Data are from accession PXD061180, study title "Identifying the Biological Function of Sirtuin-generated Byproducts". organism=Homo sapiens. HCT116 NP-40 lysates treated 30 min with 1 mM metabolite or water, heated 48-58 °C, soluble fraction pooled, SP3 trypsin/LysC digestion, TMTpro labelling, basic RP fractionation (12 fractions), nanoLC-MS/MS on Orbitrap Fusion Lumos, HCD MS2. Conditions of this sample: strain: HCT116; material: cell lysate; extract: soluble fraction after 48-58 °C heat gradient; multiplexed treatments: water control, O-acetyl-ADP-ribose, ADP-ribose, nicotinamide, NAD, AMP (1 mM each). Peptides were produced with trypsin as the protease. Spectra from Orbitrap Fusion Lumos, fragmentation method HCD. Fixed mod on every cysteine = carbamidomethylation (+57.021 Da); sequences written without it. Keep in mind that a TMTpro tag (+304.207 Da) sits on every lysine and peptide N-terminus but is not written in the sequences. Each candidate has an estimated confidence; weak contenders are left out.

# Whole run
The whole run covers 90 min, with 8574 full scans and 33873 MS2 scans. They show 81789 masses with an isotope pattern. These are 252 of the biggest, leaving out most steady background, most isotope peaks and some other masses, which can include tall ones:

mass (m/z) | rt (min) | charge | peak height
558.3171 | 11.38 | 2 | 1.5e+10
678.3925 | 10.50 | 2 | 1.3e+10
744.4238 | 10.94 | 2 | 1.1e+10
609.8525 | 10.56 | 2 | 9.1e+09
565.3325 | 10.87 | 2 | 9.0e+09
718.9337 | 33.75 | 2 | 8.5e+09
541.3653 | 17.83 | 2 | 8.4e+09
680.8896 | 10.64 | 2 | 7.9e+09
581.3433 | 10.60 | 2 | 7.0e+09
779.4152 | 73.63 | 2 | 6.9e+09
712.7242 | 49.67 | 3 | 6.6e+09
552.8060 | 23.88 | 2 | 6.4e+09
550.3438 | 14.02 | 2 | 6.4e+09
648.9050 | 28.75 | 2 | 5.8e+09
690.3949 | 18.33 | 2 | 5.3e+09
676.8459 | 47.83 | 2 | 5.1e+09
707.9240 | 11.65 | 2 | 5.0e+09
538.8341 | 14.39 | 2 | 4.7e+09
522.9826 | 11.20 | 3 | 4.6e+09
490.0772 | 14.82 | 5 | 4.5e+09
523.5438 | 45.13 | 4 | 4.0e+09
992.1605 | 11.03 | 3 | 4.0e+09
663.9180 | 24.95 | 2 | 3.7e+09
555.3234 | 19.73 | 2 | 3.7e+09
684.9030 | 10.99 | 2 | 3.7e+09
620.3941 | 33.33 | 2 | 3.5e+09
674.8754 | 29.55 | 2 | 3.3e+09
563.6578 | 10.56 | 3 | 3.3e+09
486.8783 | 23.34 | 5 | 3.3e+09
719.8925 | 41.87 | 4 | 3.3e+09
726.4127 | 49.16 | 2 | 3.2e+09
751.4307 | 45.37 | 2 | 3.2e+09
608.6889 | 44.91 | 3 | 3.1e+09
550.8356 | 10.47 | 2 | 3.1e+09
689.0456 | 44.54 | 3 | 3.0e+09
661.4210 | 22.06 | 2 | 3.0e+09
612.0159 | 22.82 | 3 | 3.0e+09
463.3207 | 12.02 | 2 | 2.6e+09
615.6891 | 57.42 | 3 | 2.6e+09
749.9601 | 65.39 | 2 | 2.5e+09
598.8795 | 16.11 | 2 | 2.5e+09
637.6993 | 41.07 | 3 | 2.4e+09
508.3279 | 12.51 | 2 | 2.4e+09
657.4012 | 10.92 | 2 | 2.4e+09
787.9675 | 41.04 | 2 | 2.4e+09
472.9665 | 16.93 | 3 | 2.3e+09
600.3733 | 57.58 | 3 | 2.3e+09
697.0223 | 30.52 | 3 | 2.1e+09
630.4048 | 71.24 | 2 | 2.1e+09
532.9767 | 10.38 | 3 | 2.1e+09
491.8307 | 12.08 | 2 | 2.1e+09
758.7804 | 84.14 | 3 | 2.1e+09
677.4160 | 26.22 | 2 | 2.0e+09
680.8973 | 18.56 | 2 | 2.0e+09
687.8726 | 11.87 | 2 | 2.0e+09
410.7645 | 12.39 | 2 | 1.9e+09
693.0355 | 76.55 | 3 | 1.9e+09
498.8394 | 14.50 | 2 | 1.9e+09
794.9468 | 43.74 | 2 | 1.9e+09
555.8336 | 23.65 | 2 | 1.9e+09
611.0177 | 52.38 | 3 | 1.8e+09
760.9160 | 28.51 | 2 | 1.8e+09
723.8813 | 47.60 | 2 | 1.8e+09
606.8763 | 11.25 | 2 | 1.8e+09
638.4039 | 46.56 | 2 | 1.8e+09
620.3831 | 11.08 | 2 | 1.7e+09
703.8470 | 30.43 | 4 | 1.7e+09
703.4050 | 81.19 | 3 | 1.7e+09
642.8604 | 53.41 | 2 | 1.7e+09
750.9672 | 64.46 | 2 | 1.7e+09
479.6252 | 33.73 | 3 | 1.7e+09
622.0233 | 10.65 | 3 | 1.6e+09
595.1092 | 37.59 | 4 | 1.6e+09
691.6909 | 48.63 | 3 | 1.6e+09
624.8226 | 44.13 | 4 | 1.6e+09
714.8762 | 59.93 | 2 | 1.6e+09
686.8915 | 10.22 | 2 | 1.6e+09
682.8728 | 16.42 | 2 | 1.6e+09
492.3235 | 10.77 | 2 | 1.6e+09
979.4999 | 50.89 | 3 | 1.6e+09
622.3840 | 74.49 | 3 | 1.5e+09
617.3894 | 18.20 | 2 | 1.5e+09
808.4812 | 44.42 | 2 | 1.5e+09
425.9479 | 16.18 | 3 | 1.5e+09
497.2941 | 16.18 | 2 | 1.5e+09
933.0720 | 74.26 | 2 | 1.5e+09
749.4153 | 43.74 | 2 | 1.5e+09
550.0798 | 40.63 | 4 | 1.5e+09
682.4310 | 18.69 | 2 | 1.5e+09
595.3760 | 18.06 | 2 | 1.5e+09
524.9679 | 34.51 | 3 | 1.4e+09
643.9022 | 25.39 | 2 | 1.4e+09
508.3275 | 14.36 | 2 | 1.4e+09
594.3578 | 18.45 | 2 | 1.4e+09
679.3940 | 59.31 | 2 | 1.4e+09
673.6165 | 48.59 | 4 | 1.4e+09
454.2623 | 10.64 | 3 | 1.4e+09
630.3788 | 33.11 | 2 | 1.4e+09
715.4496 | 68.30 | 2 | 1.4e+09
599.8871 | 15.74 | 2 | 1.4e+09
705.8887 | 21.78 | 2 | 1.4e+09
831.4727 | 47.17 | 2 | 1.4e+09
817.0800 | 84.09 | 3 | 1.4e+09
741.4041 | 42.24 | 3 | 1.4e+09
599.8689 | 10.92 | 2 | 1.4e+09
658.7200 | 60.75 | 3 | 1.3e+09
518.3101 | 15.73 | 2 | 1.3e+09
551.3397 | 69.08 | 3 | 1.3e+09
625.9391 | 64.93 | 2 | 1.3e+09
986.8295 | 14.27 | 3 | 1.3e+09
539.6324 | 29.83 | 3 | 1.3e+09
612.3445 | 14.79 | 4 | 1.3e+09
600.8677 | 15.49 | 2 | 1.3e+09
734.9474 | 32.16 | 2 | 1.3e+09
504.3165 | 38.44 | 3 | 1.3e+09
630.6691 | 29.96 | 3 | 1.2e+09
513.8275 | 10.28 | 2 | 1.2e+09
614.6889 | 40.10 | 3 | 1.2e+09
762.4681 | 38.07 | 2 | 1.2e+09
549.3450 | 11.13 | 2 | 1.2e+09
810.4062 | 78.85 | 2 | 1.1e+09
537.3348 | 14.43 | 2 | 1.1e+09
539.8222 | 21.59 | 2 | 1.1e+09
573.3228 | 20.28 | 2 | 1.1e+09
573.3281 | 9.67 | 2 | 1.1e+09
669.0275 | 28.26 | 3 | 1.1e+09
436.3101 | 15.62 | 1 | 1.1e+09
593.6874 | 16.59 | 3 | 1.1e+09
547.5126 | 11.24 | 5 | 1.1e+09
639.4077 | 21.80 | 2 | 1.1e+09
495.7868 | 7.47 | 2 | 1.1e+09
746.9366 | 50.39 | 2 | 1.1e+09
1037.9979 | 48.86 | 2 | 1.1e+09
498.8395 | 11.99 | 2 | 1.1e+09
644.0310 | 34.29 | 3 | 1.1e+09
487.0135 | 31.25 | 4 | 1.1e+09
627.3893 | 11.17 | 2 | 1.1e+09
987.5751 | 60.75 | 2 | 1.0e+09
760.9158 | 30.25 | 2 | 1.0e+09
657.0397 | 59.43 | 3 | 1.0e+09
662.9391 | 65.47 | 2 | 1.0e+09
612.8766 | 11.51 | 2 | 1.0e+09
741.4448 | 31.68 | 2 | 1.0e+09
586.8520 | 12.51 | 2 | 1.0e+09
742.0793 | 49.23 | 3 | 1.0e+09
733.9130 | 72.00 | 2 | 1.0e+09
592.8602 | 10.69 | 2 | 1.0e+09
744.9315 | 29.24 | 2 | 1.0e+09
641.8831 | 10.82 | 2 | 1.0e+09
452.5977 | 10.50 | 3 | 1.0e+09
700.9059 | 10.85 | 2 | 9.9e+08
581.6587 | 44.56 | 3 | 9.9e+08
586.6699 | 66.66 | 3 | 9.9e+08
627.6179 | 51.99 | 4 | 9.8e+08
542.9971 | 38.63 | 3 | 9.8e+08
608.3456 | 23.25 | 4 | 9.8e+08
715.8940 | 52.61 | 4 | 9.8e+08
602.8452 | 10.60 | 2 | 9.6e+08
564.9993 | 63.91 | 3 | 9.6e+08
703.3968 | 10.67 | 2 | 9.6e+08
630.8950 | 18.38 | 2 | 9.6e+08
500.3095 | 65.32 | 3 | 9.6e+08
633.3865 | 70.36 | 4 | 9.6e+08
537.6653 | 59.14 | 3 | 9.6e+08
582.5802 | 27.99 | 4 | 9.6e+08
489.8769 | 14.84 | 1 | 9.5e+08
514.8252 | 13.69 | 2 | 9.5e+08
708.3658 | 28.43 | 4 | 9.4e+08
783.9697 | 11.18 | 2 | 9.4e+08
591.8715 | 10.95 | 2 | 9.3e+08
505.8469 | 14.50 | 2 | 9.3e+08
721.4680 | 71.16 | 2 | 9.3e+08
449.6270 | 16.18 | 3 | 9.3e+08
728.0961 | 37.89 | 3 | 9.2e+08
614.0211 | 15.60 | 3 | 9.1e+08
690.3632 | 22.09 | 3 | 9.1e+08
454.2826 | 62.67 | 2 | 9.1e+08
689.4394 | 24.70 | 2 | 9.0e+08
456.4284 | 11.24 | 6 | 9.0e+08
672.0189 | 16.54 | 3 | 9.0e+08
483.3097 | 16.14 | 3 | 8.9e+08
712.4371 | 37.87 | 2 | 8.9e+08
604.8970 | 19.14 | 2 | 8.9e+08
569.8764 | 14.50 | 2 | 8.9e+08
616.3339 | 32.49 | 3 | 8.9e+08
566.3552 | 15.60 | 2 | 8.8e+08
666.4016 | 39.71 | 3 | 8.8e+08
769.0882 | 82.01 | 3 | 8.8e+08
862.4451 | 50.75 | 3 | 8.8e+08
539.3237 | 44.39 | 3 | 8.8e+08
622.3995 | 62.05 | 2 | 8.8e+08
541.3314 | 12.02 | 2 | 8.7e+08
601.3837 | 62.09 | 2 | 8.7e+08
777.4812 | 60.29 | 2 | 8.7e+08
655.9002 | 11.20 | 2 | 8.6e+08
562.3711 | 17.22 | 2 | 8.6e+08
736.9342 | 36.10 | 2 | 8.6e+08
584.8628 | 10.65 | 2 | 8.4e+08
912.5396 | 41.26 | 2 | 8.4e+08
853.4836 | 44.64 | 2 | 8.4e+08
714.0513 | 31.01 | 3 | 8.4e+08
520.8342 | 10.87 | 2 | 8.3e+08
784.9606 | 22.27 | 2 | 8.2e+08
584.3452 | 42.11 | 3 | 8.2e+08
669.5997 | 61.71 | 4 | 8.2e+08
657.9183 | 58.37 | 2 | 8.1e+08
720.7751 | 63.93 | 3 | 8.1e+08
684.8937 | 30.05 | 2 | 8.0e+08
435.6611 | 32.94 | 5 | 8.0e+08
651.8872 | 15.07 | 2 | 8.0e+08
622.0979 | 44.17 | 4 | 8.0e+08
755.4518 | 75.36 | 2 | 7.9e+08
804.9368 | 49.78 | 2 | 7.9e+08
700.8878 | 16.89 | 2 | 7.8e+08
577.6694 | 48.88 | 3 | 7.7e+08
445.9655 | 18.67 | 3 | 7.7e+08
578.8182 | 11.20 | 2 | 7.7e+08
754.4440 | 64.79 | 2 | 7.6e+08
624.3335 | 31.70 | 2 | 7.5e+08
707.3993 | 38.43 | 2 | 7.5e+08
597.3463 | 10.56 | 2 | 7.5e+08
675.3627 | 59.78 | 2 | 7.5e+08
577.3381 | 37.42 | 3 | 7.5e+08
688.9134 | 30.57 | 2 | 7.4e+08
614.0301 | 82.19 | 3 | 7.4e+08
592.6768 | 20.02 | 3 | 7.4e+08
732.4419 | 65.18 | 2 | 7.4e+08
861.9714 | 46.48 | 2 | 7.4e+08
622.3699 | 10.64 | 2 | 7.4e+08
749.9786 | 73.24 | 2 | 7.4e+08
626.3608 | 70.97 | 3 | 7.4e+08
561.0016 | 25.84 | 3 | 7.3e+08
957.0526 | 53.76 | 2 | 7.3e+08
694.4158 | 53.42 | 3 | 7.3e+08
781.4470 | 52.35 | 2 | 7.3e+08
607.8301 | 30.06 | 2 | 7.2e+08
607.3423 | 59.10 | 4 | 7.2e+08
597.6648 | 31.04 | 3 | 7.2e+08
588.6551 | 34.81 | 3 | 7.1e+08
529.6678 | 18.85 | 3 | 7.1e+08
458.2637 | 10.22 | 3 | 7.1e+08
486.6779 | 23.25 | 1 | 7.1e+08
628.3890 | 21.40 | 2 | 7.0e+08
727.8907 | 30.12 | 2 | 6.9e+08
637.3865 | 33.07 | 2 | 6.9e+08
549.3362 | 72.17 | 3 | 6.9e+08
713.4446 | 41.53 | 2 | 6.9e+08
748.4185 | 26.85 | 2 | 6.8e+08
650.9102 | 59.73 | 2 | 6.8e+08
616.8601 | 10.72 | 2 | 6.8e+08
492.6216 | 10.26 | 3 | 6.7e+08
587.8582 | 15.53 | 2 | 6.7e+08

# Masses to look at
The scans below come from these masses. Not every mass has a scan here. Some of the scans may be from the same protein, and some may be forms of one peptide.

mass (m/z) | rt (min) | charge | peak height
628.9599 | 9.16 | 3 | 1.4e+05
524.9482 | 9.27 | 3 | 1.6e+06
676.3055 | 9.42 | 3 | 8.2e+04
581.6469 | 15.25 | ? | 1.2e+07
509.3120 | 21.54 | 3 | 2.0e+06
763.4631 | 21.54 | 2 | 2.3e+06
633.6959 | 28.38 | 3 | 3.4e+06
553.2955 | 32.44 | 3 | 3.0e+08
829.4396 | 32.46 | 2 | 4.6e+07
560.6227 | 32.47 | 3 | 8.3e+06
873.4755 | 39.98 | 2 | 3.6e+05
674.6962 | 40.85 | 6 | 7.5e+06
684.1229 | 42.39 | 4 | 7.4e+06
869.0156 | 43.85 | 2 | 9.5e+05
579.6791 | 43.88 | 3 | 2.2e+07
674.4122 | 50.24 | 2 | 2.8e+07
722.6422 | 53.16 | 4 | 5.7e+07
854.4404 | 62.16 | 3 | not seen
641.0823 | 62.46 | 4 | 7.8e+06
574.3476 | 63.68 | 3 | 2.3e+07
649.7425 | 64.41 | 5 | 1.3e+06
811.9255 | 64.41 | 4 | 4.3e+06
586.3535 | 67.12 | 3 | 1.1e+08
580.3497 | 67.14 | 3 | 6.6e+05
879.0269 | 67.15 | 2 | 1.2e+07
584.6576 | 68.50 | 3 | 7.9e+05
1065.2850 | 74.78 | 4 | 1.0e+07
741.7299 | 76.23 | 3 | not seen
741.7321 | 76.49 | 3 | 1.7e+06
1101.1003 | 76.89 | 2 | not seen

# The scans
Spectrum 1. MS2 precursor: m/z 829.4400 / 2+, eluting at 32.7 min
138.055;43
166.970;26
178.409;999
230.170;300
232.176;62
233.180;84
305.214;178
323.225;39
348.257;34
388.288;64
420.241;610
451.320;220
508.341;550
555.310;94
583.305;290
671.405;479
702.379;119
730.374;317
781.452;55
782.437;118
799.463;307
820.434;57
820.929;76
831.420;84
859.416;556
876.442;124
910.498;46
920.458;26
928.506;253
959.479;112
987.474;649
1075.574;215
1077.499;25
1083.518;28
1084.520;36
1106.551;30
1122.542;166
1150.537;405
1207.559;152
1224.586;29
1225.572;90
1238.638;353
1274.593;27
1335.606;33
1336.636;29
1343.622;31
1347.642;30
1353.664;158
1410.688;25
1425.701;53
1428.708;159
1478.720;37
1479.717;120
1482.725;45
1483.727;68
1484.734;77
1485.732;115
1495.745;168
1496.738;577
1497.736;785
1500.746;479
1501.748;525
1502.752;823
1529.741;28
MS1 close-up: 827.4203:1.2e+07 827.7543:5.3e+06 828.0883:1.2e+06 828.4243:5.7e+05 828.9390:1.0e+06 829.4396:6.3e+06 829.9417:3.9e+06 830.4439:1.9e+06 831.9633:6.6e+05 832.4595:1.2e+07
Peak labels:
ion	m/z
y1 +K	451.320
y2 +G	508.341
y3 +Y	671.405
y4 +Q	799.463
y5 +E	928.506
y6 +F	1075.574
y7 +Y	1238.638
b1 +D	420.241
b2 +Y	583.305
b3 +F	730.374
b4 +E	859.416
b5 +Q	987.474
b6 +Y	1150.537
b7 +G	1207.559
y4-H2O	781.452
y4-NH3	782.437
y5-H2O	910.498
a2	555.310
a3	702.379
a4	831.420
a5	959.479
a6	1122.542
precursor-H2O++	820.434
precursor-NH3++	820.929
whole tag	305.214
Putative peptide: DYFEQYGK
Posterior probability: 99%

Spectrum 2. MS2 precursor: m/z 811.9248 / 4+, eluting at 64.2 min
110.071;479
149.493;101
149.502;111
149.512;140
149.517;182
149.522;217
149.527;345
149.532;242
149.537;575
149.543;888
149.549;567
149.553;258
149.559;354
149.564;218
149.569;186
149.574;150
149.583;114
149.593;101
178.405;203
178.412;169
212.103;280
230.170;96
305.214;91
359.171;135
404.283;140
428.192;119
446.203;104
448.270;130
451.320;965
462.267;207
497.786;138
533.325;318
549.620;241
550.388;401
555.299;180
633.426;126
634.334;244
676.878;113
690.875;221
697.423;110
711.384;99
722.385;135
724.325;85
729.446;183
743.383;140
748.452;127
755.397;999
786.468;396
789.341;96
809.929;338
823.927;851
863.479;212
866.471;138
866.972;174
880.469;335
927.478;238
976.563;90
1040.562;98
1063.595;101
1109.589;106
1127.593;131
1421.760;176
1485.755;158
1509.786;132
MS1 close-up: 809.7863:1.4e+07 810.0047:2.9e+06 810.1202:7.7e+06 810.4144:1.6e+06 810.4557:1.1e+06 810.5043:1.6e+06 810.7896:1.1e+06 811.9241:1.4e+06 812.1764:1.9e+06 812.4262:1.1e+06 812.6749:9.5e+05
Peak labels:
ion	m/z
y1 +K	451.320
y2 +V	550.388
y3 +M[Oxidation]	697.423
y5 +DD	927.478
y6 +L	1040.562
y7 +S	1127.593
y10 +PNF	1485.755
y10++	743.383
b1 +V	404.283
b2 +E	533.325
b4 +PV	729.446
b5 +G	786.468
b6++ +H	462.267
b7++ +A	497.786
b8 +D	1109.589
b8++	555.299
b10++ +TG	634.334
b11++ +L	690.875
b12 +E	1509.786
b12++	755.397
b13++ +H	823.927
b13+++	549.620
b14++ +I	880.469
y3-CH4SO	633.426
y4-CH4SO	748.452
y5-CH4SO	863.479
y6-CH4SO	976.563
y7-CH4SO	1063.595
y10-CH4SO	1421.760
y10-CH4SO++	711.384
PN internal	212.103
PNF internal	359.171
PNFS internal	446.203
imm. H	110.071
whole tag	305.214
Putative peptide: VEPVGHADTGLEHIPNFSLDDM[Oxidation]VK
Posterior probability: 99%

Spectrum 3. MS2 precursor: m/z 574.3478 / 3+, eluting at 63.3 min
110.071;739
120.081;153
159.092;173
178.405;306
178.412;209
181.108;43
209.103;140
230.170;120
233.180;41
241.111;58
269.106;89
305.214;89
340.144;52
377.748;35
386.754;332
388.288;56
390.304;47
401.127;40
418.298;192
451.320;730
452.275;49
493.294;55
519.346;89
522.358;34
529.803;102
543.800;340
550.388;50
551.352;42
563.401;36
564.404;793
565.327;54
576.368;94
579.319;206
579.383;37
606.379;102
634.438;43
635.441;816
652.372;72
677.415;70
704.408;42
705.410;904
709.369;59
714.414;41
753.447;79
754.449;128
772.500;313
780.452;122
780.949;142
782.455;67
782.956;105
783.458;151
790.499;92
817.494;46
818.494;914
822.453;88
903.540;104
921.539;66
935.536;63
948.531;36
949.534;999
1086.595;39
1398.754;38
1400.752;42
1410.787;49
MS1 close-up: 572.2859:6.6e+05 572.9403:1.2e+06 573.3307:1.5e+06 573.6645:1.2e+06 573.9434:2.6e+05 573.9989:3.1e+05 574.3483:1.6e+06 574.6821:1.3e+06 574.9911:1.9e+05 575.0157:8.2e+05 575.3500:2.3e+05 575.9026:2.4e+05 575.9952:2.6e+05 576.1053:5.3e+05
Peak labels:
ion	m/z
y1 +K	451.320
y2 +L	564.404
y3 +A	635.441
y4 +H	772.500
y4++	386.754
y5 +M	903.540
y5++	452.275
y9++	652.372
b1 +I	418.298
b2 +T	519.346
b3 +G	576.368
b4 +E	705.410
b5 +I	818.494
b6 +M	949.534
b7 +H	1086.595
b7++	543.800
b8++ +A	579.319
a1	390.304
a4	677.415
a5	790.499
a6	921.539
HA-CO internal	181.108
HA internal	209.103
MH-CO internal	241.111
MH internal	269.106
MHA internal	340.144
imm. H	110.071
whole tag	305.214
Putative peptide: ITGEIMHALK
Posterior probability: 99%

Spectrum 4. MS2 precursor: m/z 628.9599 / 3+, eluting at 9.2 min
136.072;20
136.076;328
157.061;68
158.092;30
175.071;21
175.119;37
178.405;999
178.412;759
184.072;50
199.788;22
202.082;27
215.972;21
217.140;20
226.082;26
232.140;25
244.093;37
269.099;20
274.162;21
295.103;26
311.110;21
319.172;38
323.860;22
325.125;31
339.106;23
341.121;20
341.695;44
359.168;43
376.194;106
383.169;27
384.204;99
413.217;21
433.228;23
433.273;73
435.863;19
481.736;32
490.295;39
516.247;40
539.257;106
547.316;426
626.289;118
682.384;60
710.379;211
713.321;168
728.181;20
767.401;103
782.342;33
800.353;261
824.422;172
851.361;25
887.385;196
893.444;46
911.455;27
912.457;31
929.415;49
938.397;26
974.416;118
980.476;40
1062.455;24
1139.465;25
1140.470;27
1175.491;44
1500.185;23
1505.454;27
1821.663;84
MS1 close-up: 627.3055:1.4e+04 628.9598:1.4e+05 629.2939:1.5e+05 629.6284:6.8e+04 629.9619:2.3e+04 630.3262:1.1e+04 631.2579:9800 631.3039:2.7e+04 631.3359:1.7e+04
Peak labels:
ion	m/z
y1 +R	175.119
y2 +G	232.140
y3 +S	319.172
y4 +G	376.194
y5 +Y	539.257
y6 +S	626.289
y7 +S	713.321
y8 +S	800.353
y9 +S	887.385
y10 +S	974.416
y13 +GGS	1175.491
b1 +Q	433.273
b2 +G	490.295
b3 +G	547.316
b4 +Y	710.379
b5 +G	767.401
b6 +G	824.422
b7 +S	911.455
y1-NH3	158.092
y4-NH3	359.168
y8-H2O	782.342
b7-H2O	893.444
b8-H2O	980.476
a4	682.384
SS-H2O internal	157.061
SS internal	175.071
GGS-H2O internal	184.072
GGS internal	202.082
imm. Y	136.076
b7 isotope	912.457
Putative peptide: QGGYGGSSSSSSYGSGR
Posterior probability: 99%

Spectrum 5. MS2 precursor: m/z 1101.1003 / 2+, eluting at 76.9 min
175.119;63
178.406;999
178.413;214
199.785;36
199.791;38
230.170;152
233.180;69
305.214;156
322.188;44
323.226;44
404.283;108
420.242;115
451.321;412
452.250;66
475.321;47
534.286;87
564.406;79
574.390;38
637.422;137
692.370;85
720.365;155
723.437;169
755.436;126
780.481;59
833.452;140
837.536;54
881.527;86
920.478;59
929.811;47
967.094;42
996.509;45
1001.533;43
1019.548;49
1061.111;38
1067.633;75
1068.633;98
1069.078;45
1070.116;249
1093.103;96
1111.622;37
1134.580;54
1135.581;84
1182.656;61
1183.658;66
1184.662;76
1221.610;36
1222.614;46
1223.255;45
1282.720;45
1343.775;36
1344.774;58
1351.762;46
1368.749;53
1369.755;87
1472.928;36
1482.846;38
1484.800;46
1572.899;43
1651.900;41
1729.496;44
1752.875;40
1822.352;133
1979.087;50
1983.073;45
Peak labels:
ion	m/z
y1 +K	451.321
y2 +I	564.406
y4 +SE	780.481
y5 +T	881.527
y7 +SV	1067.633
y8 +D	1182.656
y10 +SV	1368.749
b1 +D	420.242
b2 +N	534.286
b3 +W	720.365
b4 +I	833.452
b5 +S	920.478
b6 +V	1019.548
b7 +D	1134.580
b8 +S	1221.610
b6-H2O	1001.533
a3	692.370
whole tag	305.214
y7 isotope	1068.633
y8 isotope	1183.658
y8 2nd isotope	1184.662
b8 isotope	1222.614
y10 isotope	1369.755
Putative peptide: DNWISVDSVTSEIK
Posterior probability: 99%

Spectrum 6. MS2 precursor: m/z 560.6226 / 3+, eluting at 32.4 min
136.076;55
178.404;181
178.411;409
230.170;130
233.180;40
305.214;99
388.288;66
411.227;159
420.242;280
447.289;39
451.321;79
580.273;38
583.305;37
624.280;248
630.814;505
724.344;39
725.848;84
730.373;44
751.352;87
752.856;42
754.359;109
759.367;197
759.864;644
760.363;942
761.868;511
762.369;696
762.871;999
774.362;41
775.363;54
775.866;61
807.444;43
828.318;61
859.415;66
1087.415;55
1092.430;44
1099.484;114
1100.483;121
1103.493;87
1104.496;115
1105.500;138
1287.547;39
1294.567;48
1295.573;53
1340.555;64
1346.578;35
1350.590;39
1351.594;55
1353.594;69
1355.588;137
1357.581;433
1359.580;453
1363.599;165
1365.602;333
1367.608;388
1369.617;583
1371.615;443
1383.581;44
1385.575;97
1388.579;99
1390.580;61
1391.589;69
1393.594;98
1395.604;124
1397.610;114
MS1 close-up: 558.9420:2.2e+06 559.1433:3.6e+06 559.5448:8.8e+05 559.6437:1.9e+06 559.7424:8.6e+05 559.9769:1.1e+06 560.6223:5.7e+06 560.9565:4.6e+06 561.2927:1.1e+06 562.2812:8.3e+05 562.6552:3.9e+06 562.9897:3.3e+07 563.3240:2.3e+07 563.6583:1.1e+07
Peak labels: no assignments
Putative peptide: not identified

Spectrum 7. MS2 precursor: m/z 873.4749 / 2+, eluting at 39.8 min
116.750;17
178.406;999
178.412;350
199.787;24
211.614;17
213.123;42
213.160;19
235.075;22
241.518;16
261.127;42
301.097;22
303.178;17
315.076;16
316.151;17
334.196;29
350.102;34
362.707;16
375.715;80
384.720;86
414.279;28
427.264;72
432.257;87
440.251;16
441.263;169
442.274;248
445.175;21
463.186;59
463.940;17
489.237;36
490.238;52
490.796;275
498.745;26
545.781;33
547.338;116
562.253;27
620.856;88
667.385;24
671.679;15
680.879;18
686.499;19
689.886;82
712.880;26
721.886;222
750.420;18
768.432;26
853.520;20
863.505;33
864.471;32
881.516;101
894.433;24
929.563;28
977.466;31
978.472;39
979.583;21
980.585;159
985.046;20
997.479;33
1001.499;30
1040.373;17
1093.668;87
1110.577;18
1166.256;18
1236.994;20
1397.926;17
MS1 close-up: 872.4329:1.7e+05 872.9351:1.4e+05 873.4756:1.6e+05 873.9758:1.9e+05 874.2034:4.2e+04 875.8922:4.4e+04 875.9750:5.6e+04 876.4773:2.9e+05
Peak labels:
ion	m/z
b1 +H	442.274
b3 +PQ	667.385
b4 +T	768.432
b5 +I	881.516
b6 +V	980.585
b6++	490.796
b7 +L	1093.668
b7++	547.338
b8++ +M[Oxidation]	620.856
b10++ +SD	721.886
b4-H2O	750.420
b5-H2O	863.505
b10-H2O++	712.880
a1	414.279
a5	853.520
precursor-H2O++	864.471
SDL internal	316.151
M[Oxidation]SD internal	350.102
PQTI internal	440.251
LM[Oxidation]SD internal	463.186
Putative peptide: HPQTIVLM[Oxidation]SDLAT
Posterior probability: 99%

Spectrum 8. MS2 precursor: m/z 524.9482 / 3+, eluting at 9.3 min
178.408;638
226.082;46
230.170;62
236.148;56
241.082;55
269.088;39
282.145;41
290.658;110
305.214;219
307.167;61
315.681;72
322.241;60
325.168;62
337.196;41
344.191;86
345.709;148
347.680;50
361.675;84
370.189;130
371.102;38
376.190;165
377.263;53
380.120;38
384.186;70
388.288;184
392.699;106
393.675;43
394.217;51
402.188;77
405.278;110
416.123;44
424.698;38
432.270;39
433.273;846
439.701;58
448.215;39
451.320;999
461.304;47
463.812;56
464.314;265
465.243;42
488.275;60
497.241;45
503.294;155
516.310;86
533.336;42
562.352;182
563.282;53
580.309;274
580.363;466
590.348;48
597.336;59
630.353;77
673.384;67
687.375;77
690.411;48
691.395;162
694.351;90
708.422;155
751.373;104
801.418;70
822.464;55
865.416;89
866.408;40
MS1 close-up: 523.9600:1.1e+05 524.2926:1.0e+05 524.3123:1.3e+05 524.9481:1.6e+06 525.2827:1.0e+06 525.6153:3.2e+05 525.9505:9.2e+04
Peak labels:
ion	m/z
y1 +K	451.320
y2 +E	580.363
y3 +Q	708.422
y4 +N	822.464
b1 +Q	433.273
b2 +M[Oxidation]	580.309
b3 +N	694.351
b4 +G	751.373
b5 +N	865.416
y2-H2O	562.352
y3-H2O	690.411
y3-NH3	691.395
y3-H2O++	345.709
b2-CH4SO	516.310
b2-NH3	563.282
b3-CH4SO	630.353
b4-CH4SO	687.375
b5-CH4SO	801.418
a1	405.278
whole tag	305.214
Putative peptide: QM[Oxidation]NGNQEK
Posterior probability: 99%

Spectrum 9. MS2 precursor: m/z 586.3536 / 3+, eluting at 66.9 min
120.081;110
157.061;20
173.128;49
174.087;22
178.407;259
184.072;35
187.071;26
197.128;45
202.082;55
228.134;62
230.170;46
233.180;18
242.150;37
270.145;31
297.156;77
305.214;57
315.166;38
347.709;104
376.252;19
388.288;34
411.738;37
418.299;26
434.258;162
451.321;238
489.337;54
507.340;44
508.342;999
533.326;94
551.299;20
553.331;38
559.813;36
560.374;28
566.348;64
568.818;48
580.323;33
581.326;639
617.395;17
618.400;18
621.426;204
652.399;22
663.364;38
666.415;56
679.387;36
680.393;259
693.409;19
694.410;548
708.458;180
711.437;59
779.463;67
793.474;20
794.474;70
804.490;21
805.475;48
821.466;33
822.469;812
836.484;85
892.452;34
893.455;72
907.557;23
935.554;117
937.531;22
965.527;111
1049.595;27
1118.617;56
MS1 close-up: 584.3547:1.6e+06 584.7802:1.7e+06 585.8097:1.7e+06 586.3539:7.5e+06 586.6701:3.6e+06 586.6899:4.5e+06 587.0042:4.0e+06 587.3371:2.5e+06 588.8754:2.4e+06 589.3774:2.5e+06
Peak labels:
ion	m/z
y1 +K	451.321
y2 +G	508.342
y3 +L	621.426
y4 +S	708.458
b1 +E	434.258
b2 +F	581.326
b3 +L	694.410
b4 +Q	822.469
b5 +I	935.554
b6 +N	1049.595
y5-H2O	804.490
y5-NH3	805.475
b7-H2O	1118.617
a2	553.331
a3	666.415
a4	794.474
a5	907.557
NS-CO internal	174.087
NS-H2O internal	184.072
NS internal	202.082
IN internal	228.134
LQ internal	242.150
INS-H2O internal	297.156
INS internal	315.166
imm. F	120.081
whole tag	305.214
Putative peptide: EFLQINSLGK
Posterior probability: 99%
Another precursor seems to contribute: IDFVGELNDK/3 at m/z 586.67, with b2 533.326, y2 566.348, b3 680.393, b4 779.463, y4 793.474, b5 836.484, b6 965.527

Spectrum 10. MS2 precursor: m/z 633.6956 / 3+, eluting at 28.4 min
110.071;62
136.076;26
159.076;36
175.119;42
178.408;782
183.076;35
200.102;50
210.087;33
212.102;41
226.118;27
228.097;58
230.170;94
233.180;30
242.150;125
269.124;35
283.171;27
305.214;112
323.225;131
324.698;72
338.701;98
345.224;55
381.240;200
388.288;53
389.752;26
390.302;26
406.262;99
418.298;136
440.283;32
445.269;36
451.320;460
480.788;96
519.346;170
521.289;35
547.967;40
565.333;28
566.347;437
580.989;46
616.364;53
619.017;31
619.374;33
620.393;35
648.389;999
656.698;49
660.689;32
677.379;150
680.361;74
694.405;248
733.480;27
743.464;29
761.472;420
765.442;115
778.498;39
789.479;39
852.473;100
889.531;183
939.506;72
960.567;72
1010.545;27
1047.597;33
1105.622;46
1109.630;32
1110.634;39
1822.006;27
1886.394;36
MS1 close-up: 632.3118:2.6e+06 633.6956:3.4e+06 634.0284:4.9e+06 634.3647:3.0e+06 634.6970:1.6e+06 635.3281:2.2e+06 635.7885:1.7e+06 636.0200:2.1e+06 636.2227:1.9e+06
Peak labels:
ion	m/z
y1 +K	451.320
y2 +D	566.347
y3 +Q	694.405
y4 +A	765.442
y5 +S	852.473
y6 +S	939.506
y7 +A	1010.545
b1 +T	406.262
b2 +L	519.346
b3 +E	648.389
b4 +L	761.472
b5 +Q	889.531
b6 +A	960.567
b7 +S	1047.597
y3-NH3	677.379
y3-H2O++	338.701
b4-H2O	743.464
a3	620.393
a4	733.480
AS internal	159.076
QA internal	200.102
LQ internal	242.150
whole tag	305.214
Putative peptide: TLELQASSAQDK
Posterior probability: 99%

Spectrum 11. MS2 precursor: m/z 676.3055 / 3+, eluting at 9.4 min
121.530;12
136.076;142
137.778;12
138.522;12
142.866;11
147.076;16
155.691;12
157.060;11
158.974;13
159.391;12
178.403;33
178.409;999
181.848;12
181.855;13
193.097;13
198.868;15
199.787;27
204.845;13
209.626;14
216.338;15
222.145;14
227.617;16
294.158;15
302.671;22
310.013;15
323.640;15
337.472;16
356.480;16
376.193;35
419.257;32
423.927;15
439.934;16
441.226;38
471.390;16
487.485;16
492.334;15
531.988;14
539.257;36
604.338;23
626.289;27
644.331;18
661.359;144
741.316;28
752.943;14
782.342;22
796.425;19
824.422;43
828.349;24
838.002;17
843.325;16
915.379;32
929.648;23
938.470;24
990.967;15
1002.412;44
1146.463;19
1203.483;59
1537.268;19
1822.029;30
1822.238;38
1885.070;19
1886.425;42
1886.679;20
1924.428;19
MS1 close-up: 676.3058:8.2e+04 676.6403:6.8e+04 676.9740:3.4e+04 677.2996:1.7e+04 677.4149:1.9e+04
Relative to scan 4, the neutral mass is about 142.04 Da heavier. The peaks in common include that scan's y4, y5 and y6.
Peak labels:
ion	m/z
y4	376.193
y5 +Y	539.257
y6 +S	626.289
y7 +S[Formyl]	741.316
y8 +S	828.349
y9 +S	915.379
y10 +S	1002.412
y12 +GS	1146.463
y13 +G	1203.483
b1 +N	419.257
b3 +QG	604.338
b4 +G	661.359
b5 +Y	824.422
b7 +GG	938.470
b4-NH3	644.331
a5	796.425
imm. Y	136.076
Putative peptide: NQGGYGGSSSSS[Formyl]SYGSGR
Posterior probability: 80%
Alternatives: something else (prob. 20%)

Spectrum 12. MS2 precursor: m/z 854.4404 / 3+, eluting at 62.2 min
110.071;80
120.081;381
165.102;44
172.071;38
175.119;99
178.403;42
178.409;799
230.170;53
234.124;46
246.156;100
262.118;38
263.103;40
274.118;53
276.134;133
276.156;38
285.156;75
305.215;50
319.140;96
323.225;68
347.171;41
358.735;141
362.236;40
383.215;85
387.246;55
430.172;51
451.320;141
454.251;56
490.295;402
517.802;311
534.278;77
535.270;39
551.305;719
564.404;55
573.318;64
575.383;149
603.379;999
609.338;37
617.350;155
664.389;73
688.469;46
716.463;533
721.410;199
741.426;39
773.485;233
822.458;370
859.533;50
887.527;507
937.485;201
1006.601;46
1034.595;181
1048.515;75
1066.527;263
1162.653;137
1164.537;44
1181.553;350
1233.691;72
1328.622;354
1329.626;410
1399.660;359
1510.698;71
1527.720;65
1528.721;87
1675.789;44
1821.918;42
Peak labels:
ion	m/z
y1 +R	175.119
y2 +A	246.156
y3 +H	383.215
y4 +A	454.251
y5 +P	551.305
y5++	276.156
y6 +L	664.389
y7 +G	721.410
y8 +T	822.458
y9 +D	937.485
y10 +E	1066.527
y11 +D	1181.553
y12 +F	1328.622
y13 +A	1399.660
y14 +Q	1527.720
b1 +G	362.236
b2 +Q	490.295
b3 +I	603.379
b4 +I	716.463
b5 +G	773.485
b6 +N	887.527
b7 +F	1034.595
b8 +Q	1162.653
b9 +A	1233.691
y5-NH3	534.278
y10-H2O	1048.515
y11-NH3	1164.537
y14-NH3	1510.698
a3	575.383
a4	688.469
a6	859.533
a7	1006.601
GN internal	172.071
NF-CO internal	234.124
NF internal	262.118
FD internal	263.103
FQ internal	276.134
IGN internal	285.156
GNF internal	319.140
FQA internal	347.171
imm. H	110.071
imm. F	120.081
whole tag	305.215
y12 isotope	1329.626
y14 isotope	1528.721
Putative peptide: GQIIGNFQAFDEDTGLPAHAR
Posterior probability: 99%

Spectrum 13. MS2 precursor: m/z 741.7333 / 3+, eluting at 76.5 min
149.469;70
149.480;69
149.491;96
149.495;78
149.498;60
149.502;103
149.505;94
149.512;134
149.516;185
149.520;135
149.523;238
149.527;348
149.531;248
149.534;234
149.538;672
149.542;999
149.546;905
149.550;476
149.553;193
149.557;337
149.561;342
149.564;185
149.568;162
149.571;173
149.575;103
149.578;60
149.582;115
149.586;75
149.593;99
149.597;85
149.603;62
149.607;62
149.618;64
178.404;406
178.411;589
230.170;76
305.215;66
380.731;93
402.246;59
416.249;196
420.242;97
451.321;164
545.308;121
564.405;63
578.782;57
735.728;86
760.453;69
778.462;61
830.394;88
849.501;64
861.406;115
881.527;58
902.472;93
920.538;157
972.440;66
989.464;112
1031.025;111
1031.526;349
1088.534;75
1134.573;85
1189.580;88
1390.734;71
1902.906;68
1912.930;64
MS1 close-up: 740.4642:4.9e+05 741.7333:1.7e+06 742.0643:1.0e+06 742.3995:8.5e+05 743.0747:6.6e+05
Peak labels: no assignments
Putative peptide: unidentified

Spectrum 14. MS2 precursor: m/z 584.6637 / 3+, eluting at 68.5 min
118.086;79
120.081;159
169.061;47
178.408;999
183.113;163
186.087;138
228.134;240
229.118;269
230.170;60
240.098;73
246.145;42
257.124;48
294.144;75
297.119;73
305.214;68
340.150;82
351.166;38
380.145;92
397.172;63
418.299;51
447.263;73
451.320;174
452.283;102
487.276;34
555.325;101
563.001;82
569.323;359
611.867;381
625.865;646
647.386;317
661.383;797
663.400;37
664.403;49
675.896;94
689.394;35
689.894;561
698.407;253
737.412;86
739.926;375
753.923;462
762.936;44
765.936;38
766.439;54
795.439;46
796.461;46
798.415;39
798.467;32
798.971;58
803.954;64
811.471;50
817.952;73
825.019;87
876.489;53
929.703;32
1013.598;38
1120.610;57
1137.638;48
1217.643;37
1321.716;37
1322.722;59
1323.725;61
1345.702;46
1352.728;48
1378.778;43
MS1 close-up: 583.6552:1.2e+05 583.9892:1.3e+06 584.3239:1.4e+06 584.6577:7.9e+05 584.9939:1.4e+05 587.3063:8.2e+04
Peak labels:
ion	m/z
y1 +V	118.086
y2 +Q	246.145
b1 +F	452.283
b4 +LGD	737.412
b5++ +R	447.263
b7 +PF	1137.638
b7++	569.323
b8++ +L	625.865
b9++ +A	661.383
b10 +G	1378.778
b10++	689.894
b11++ +Q	753.923
b12++ +Q	817.952
y2-H2O	228.134
y2-NH3	229.118
b5-NH3	876.489
b6-NH3++	487.276
b7-NH3	1120.610
GQ internal	186.087
QQ internal	257.124
imm. F	120.081
whole tag	305.214
Putative peptide: FLGDRPFLAGQQV
Posterior probability: 99%

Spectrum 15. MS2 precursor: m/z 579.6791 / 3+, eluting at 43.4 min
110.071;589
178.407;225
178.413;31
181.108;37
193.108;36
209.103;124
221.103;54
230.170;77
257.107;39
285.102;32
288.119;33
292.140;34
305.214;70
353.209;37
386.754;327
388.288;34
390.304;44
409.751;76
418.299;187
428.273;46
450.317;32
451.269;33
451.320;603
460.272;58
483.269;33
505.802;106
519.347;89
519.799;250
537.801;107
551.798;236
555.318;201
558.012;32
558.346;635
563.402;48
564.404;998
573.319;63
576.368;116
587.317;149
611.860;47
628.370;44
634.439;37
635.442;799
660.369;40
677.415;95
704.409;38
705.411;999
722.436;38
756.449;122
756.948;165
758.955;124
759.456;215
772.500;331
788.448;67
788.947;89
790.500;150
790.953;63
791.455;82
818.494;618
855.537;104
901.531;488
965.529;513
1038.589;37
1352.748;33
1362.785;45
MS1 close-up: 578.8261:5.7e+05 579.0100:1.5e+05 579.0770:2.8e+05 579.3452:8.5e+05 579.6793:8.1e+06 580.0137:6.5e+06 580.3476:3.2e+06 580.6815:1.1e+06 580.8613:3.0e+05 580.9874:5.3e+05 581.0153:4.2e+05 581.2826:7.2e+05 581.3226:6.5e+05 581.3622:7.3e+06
Compared with scan 3, this peptide measures about 15.99 Da heavier. Recurring here: that scan's b3, b4, b5, y1, y2, y3, y4 and y4++. Moved by the same mass, divided by the ion's charge: that scan's b6 to 965.529, b7++ to 551.798, b8++ to 587.317, y5++ to 460.272, y9++ to 660.369.
Peak labels:
ion	m/z
y1 +K	451.320
y2 +L	564.404
y3 +A	635.442
y4 +H	772.500
y4++	386.754
y5++ +M[Oxidation]	460.272
y9++	660.369
b1 +I	418.299
b2 +T	519.347
b3 +G	576.368
b4 +E	705.411
b5 +I	818.494
b6 +M[Oxidation]	965.529
b7++ +H	551.798
b8++ +A	587.317
y5-CH4SO	855.537
y5-CH4SO++	428.273
y9-CH4SO++	628.370
b6-CH4SO	901.531
b7-CH4SO	1038.589
a1	390.304
a4	677.415
a5	790.500
precursor-CH4SO+++	558.346
HA-CO internal	181.108
HA internal	209.103
M[Oxidation]H-CO internal	257.107
M[Oxidation]H internal	285.102
TGE internal	288.119
imm. H	110.071
whole tag	305.214
Putative peptide: ITGEIM[Oxidation]HALK
Posterior probability: 99%

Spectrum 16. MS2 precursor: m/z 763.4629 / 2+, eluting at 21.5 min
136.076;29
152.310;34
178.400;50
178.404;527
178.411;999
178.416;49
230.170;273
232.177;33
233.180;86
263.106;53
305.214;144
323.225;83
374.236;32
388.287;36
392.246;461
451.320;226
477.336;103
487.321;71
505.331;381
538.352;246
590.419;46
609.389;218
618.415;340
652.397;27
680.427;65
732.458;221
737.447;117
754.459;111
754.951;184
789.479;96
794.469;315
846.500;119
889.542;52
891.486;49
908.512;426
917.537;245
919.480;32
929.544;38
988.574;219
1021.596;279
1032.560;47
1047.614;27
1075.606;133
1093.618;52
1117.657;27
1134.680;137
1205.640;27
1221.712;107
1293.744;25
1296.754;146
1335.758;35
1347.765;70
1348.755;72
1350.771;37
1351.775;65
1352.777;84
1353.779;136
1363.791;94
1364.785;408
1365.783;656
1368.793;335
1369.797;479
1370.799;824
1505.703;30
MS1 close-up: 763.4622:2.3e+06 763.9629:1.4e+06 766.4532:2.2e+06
Peak labels:
ion	m/z
y1 +K	451.320
y2 +S	538.352
y3 +A	609.389
y4 +A	680.427
y5 +G	737.447
y6 +G	794.469
y7 +N	908.512
y8 +I	1021.596
y9 +I	1134.680
b1 +S	392.246
b2 +I	505.331
b3 +I	618.415
b4 +N	732.458
b5 +G	789.479
b6 +G	846.500
b7 +A	917.537
b8 +A	988.574
b9 +S	1075.606
y7-NH3	891.486
y9-NH3	1117.657
b2-H2O	487.321
a2	477.336
a3	590.419
a7	889.542
a9	1047.614
precursor-H2O++	754.459
precursor-NH3++	754.951
whole tag	305.214
Putative peptide: SIINGGAASK
Posterior probability: 99%

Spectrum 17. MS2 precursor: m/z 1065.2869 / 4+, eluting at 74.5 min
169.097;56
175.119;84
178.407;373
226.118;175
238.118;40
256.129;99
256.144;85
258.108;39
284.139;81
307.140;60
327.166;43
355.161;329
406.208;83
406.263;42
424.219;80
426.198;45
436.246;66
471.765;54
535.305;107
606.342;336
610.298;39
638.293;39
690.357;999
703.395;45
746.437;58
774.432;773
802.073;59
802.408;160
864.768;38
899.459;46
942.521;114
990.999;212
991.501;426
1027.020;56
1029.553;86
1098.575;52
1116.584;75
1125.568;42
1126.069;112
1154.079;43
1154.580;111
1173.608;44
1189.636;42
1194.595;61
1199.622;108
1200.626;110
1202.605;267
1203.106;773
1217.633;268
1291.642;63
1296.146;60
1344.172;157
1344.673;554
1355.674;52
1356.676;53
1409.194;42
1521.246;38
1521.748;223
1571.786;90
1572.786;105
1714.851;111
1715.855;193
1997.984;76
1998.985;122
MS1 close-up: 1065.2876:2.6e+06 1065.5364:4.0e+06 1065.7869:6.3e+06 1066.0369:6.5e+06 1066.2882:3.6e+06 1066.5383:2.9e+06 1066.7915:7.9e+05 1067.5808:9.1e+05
Peak labels:
ion	m/z
y1 +R	175.119
y6	690.357
y12	1355.674
y18++	990.999
y21++ +PTA	1125.568
y22++ +G	1154.079
y23++ +P	1202.605
y23+++	802.073
y25++ +PW	1344.172
y28++ +PQE	1521.246
b1 +T	406.263
b2 +E	535.305
b3 +A	606.342
b4 +P	703.395
b5 +A	774.432
b7 +PA	942.521
b8 +S	1029.553
b9 +S	1116.584
b10 +T	1217.633
b13 +PQE	1571.786
b9-H2O	1098.575
b10-H2O	1199.622
a5	746.437
a10	1189.636
AP internal	169.097
PQ internal	226.118
PAS-H2O internal	238.118
PAS internal	256.129
PW-CO internal	256.144
QE internal	258.108
PW internal	284.139
TPQ internal	327.166
PQE internal	355.161
PAPAS internal	424.219
PQEPW internal	638.293
y23+++ isotope	802.408
y18++ isotope	991.501
y21++ isotope	1126.069
y22++ isotope	1154.580
b10-H2O isotope	1200.626
y12 isotope	1356.676
b13 isotope	1572.786
Putative peptide: TEAPAPASSTPQEPWPGPTAPSPTSRPPWAVDPAFAER
Posterior probability: 90%

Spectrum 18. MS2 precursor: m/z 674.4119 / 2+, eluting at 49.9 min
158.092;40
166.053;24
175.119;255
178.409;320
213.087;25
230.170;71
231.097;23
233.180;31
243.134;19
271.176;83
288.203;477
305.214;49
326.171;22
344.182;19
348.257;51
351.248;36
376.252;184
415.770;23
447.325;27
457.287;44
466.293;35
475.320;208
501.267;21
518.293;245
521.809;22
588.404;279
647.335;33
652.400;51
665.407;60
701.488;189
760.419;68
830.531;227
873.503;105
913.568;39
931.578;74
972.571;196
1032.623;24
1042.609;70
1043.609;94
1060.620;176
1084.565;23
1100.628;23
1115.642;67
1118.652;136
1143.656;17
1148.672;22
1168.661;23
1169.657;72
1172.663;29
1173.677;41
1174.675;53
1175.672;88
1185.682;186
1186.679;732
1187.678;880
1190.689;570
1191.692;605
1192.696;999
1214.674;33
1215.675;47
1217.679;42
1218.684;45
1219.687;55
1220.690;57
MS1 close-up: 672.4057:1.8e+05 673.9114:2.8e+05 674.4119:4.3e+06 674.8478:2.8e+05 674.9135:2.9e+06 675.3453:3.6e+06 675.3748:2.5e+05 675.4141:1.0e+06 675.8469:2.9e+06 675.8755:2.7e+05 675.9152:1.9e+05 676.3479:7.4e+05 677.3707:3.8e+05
Peak labels:
ion	m/z
y1 +R	175.119
y2 +L	288.203
y4 +TE	518.293
y5 +E	647.335
y6 +L	760.419
y7 +I	873.503
y8 +V	972.571
b1 +A	376.252
b2 +V	475.320
b3 +I	588.404
b4 +L	701.488
b5 +E	830.531
b6 +T	931.578
b7 +E	1060.620
y1-NH3	158.092
y2-NH3	271.176
y4-NH3	501.267
b6-H2O	913.568
b7-H2O	1042.609
a1	348.257
a2	447.325
a7	1032.623
precursor-H2O++	665.407
LET-H2O internal	326.171
LET internal	344.182
whole tag	305.214
Putative peptide: AVILETELR
Posterior probability: 99%

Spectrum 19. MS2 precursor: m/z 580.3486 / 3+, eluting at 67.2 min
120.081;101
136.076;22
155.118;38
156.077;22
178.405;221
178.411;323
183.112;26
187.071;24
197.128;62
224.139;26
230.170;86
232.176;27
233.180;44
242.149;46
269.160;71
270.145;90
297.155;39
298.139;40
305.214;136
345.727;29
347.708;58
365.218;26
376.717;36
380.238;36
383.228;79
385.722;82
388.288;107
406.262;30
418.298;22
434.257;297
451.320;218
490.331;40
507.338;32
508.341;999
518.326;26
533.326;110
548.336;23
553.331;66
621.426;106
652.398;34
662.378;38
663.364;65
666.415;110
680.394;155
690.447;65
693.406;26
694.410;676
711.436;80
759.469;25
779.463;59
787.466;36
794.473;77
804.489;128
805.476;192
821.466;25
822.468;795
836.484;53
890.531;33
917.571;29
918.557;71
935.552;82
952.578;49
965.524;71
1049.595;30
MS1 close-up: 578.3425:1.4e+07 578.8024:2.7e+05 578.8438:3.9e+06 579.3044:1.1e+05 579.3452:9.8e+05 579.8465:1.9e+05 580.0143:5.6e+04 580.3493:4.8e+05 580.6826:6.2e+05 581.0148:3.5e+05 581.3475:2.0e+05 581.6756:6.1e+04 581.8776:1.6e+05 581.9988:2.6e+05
Against scan 9, the neutral mass is about 18.01 Da lighter. The peaks in common include scan 9's b1, b3, b4, b5, b6, y1, y2 and y3. Moved by the same mass: that scan's y4 to 690.447.
Peak labels:
ion	m/z
y1 +K	451.320
y2 +G	508.341
y3 +L	621.426
y4 +S[Dehydrated]	690.447
y4++	345.727
y5 +N	804.489
y6 +I	917.571
b1 +E	434.257
b3 +FL	694.410
b4 +Q	822.468
b5 +I	935.552
b6 +N	1049.595
y2-H2O	490.331
y5-NH3	787.466
a1	406.262
a2	553.331
a3	666.415
a4	794.473
S[Dehydrated]L-CO internal	155.118
S[Dehydrated]L internal	183.112
LQ internal	242.149
INS[Dehydrated] internal	297.155
imm. F	120.081
whole tag	305.214
Putative peptide: EFLQINS[Dehydrated]LGK
Posterior probability: 90%

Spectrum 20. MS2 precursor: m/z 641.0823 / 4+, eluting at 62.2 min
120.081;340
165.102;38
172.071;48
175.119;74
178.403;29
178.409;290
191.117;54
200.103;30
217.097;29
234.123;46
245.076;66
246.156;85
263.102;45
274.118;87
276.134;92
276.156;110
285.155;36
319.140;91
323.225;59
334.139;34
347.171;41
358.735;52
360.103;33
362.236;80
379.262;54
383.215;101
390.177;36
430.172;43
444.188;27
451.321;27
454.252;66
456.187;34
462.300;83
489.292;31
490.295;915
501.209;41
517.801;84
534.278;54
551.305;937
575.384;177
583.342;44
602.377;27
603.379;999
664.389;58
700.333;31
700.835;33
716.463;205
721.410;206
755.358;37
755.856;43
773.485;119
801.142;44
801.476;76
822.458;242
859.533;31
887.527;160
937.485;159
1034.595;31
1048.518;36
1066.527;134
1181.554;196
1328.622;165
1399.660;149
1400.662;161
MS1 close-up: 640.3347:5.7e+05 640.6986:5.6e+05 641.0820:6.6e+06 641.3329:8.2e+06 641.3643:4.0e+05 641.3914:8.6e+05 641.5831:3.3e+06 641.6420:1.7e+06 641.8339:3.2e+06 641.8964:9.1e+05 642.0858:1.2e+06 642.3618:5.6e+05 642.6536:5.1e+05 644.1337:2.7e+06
The same neutral mass as scan 12, in a different charge state and at about the same time. The peaks in common include that scan's y6, y7, y8, y9, y10, y11, y12 and y13.
Peak labels:
ion	m/z
y1 +R	175.119
y2 +A	246.156
y3 +H	383.215
y4 +A	454.252
y5 +P	551.305
y5++	276.156
y6 +L	664.389
y7 +G	721.410
y8 +T	822.458
y9 +D	937.485
y10 +E	1066.527
y11 +D	1181.554
y12 +F	1328.622
y13 +A	1399.660
y13++	700.333
b1 +G	362.236
b2 +Q	490.295
b3 +I	603.379
b4 +I	716.463
b5 +G	773.485
b6 +N	887.527
b7 +F	1034.595
y5-NH3	534.278
y10-H2O	1048.518
y14-H2O++	755.358
y14-NH3++	755.856
a2	462.300
a3	575.384
a6	859.533
GN internal	172.071
QA internal	200.103
DE internal	245.076
FD internal	263.102
FQ internal	276.134
IGN internal	285.155
GNF internal	319.140
AFD internal	334.139
FQA internal	347.171
DED internal	360.103
NFQ internal	390.177
imm. F	120.081
y13++ isotope	700.835
y13 isotope	1400.662
Putative peptide: GQIIGNFQAFDEDTGLPAHAR
Posterior probability: 99%

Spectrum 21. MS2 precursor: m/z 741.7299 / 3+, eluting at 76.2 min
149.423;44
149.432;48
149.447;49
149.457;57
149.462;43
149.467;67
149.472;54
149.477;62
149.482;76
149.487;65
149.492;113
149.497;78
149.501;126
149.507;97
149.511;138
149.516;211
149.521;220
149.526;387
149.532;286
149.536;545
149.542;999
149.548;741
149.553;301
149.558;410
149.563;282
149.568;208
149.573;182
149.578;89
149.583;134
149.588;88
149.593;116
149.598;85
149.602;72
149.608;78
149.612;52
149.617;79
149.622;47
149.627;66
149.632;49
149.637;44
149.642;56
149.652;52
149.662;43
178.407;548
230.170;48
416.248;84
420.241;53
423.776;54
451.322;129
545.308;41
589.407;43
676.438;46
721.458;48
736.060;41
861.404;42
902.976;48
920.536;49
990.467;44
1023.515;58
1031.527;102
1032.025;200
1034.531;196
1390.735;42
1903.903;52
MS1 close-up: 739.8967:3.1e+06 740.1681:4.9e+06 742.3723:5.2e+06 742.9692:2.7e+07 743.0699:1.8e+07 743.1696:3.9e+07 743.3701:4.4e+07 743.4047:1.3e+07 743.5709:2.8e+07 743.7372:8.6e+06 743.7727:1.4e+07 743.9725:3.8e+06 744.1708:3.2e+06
Peak labels:
ion	m/z
y1 +K	451.322
y7++	545.308
y10 +SVD	1390.735
b1 +D	420.241
precursor-NH3+++	736.060
Putative peptide: DNWISVDSVTSEIK plus a sodium ion in place of a proton (+21.982 Da), site not determined
Posterior probability: 15%
Alternatives: DRQQNDQNRPSEK (prob. 10%); something else (prob. 75%)
The evidence is split between these peptides.

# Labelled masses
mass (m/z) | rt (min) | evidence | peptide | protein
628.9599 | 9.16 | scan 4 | QGGYGGSSSSSSYGSGR | HNRNPA1 (or a close relative)
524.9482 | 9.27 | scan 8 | QM[Oxidation]NGNQEK | PARD3
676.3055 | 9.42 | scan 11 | NQGGYGGSSSSS[Formyl]SYGSGR (uncertain) | HNRNPA1 (or a close relative), if the peptide is right
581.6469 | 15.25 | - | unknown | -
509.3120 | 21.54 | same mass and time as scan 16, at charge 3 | SIINGGAASK | PARD3
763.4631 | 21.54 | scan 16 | SIINGGAASK | PARD3
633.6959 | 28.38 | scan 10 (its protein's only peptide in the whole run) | TLELQASSAQDK | FGD4 (rests on one peptide)
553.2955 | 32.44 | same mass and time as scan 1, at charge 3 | DYFEQYGK | HNRNPA1 (or a close relative)
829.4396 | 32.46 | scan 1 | DYFEQYGK | HNRNPA1 (or a close relative)
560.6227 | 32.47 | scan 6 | unknown | -
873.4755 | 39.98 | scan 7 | HPQTIVLM[Oxidation]SDLAT | TTC19
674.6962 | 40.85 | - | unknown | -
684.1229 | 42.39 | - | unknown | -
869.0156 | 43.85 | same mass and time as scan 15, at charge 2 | ITGEIM[Oxidation]HALK | PDLIM7
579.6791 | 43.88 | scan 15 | ITGEIM[Oxidation]HALK | PDLIM7
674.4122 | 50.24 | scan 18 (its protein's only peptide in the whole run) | AVILETELR | GMEB1 (rests on one peptide)
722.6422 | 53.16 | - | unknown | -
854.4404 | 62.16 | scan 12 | GQIIGNFQAFDEDTGLPAHAR | DSG2
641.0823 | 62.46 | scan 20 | GQIIGNFQAFDEDTGLPAHAR | DSG2
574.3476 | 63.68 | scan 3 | ITGEIMHALK | PDLIM7
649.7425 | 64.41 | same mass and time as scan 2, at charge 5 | VEPVGHADTGLEHIPNFSLDDM[Oxidation]VK | PARD3
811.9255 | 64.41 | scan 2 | VEPVGHADTGLEHIPNFSLDDM[Oxidation]VK | PARD3
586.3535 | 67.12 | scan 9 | EFLQINSLGK | GSTT2B (or a close relative)
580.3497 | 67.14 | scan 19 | EFLQINS[Dehydrated]LGK | GSTT2B (or a close relative)
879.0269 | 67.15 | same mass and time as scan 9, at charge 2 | EFLQINSLGK | GSTT2B (or a close relative)
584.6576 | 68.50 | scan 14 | FLGDRPFLAGQQV | GSTT2B (or a close relative)
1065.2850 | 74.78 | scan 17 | TEAPAPASSTPQEPWPGPTAPSPTSRPPWAVDPAFAER | PDLIM7
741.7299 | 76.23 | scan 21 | DNWISVDSVTSEIK with a sodium ion in place of a proton (+21.982 Da) (unlocalised) (only a guess) | DSG2, if the peptide is right
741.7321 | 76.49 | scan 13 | unknown | -
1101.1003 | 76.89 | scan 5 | DNWISVDSVTSEIK | DSG2

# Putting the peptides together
- Scans 1 and 4: 2 peptides of Heterogeneous nuclear ribonucleoprotein A1 (HNRNPA1, P09651). These scans cover residues 123-130 and 354-370 of its 372 residues. Each could also come from a close relative. Scan 11 may belong here too.
- Scans 2, 8 and 16: 3 peptides of Partitioning defective 3 homolog (PARD3, Q8TEW0). These scans cover residues 250-273, 623-632 and 977-984 of its 1356 residues.
- Scans 3, 15 and 17: 2 peptides of PDZ and LIM domain protein 7 (PDLIM7, Q9NR12). These scans cover residues 196-233 and 348-357 of its 457 residues.
- Scans 5, 12 and 20: 2 peptides of Desmoglein-2 (DSG2, Q14126). These scans cover residues 407-427 and 435-448 of its 1118 residues. Scan 21 may belong here too.
- Scans 9, 14 and 19: 2 peptides of Glutathione S-transferase theta-2B (GSTT2B, P0CG30). These scans cover residues 44-53 and 150-162 of its 244 residues. Each could also come from a close relative.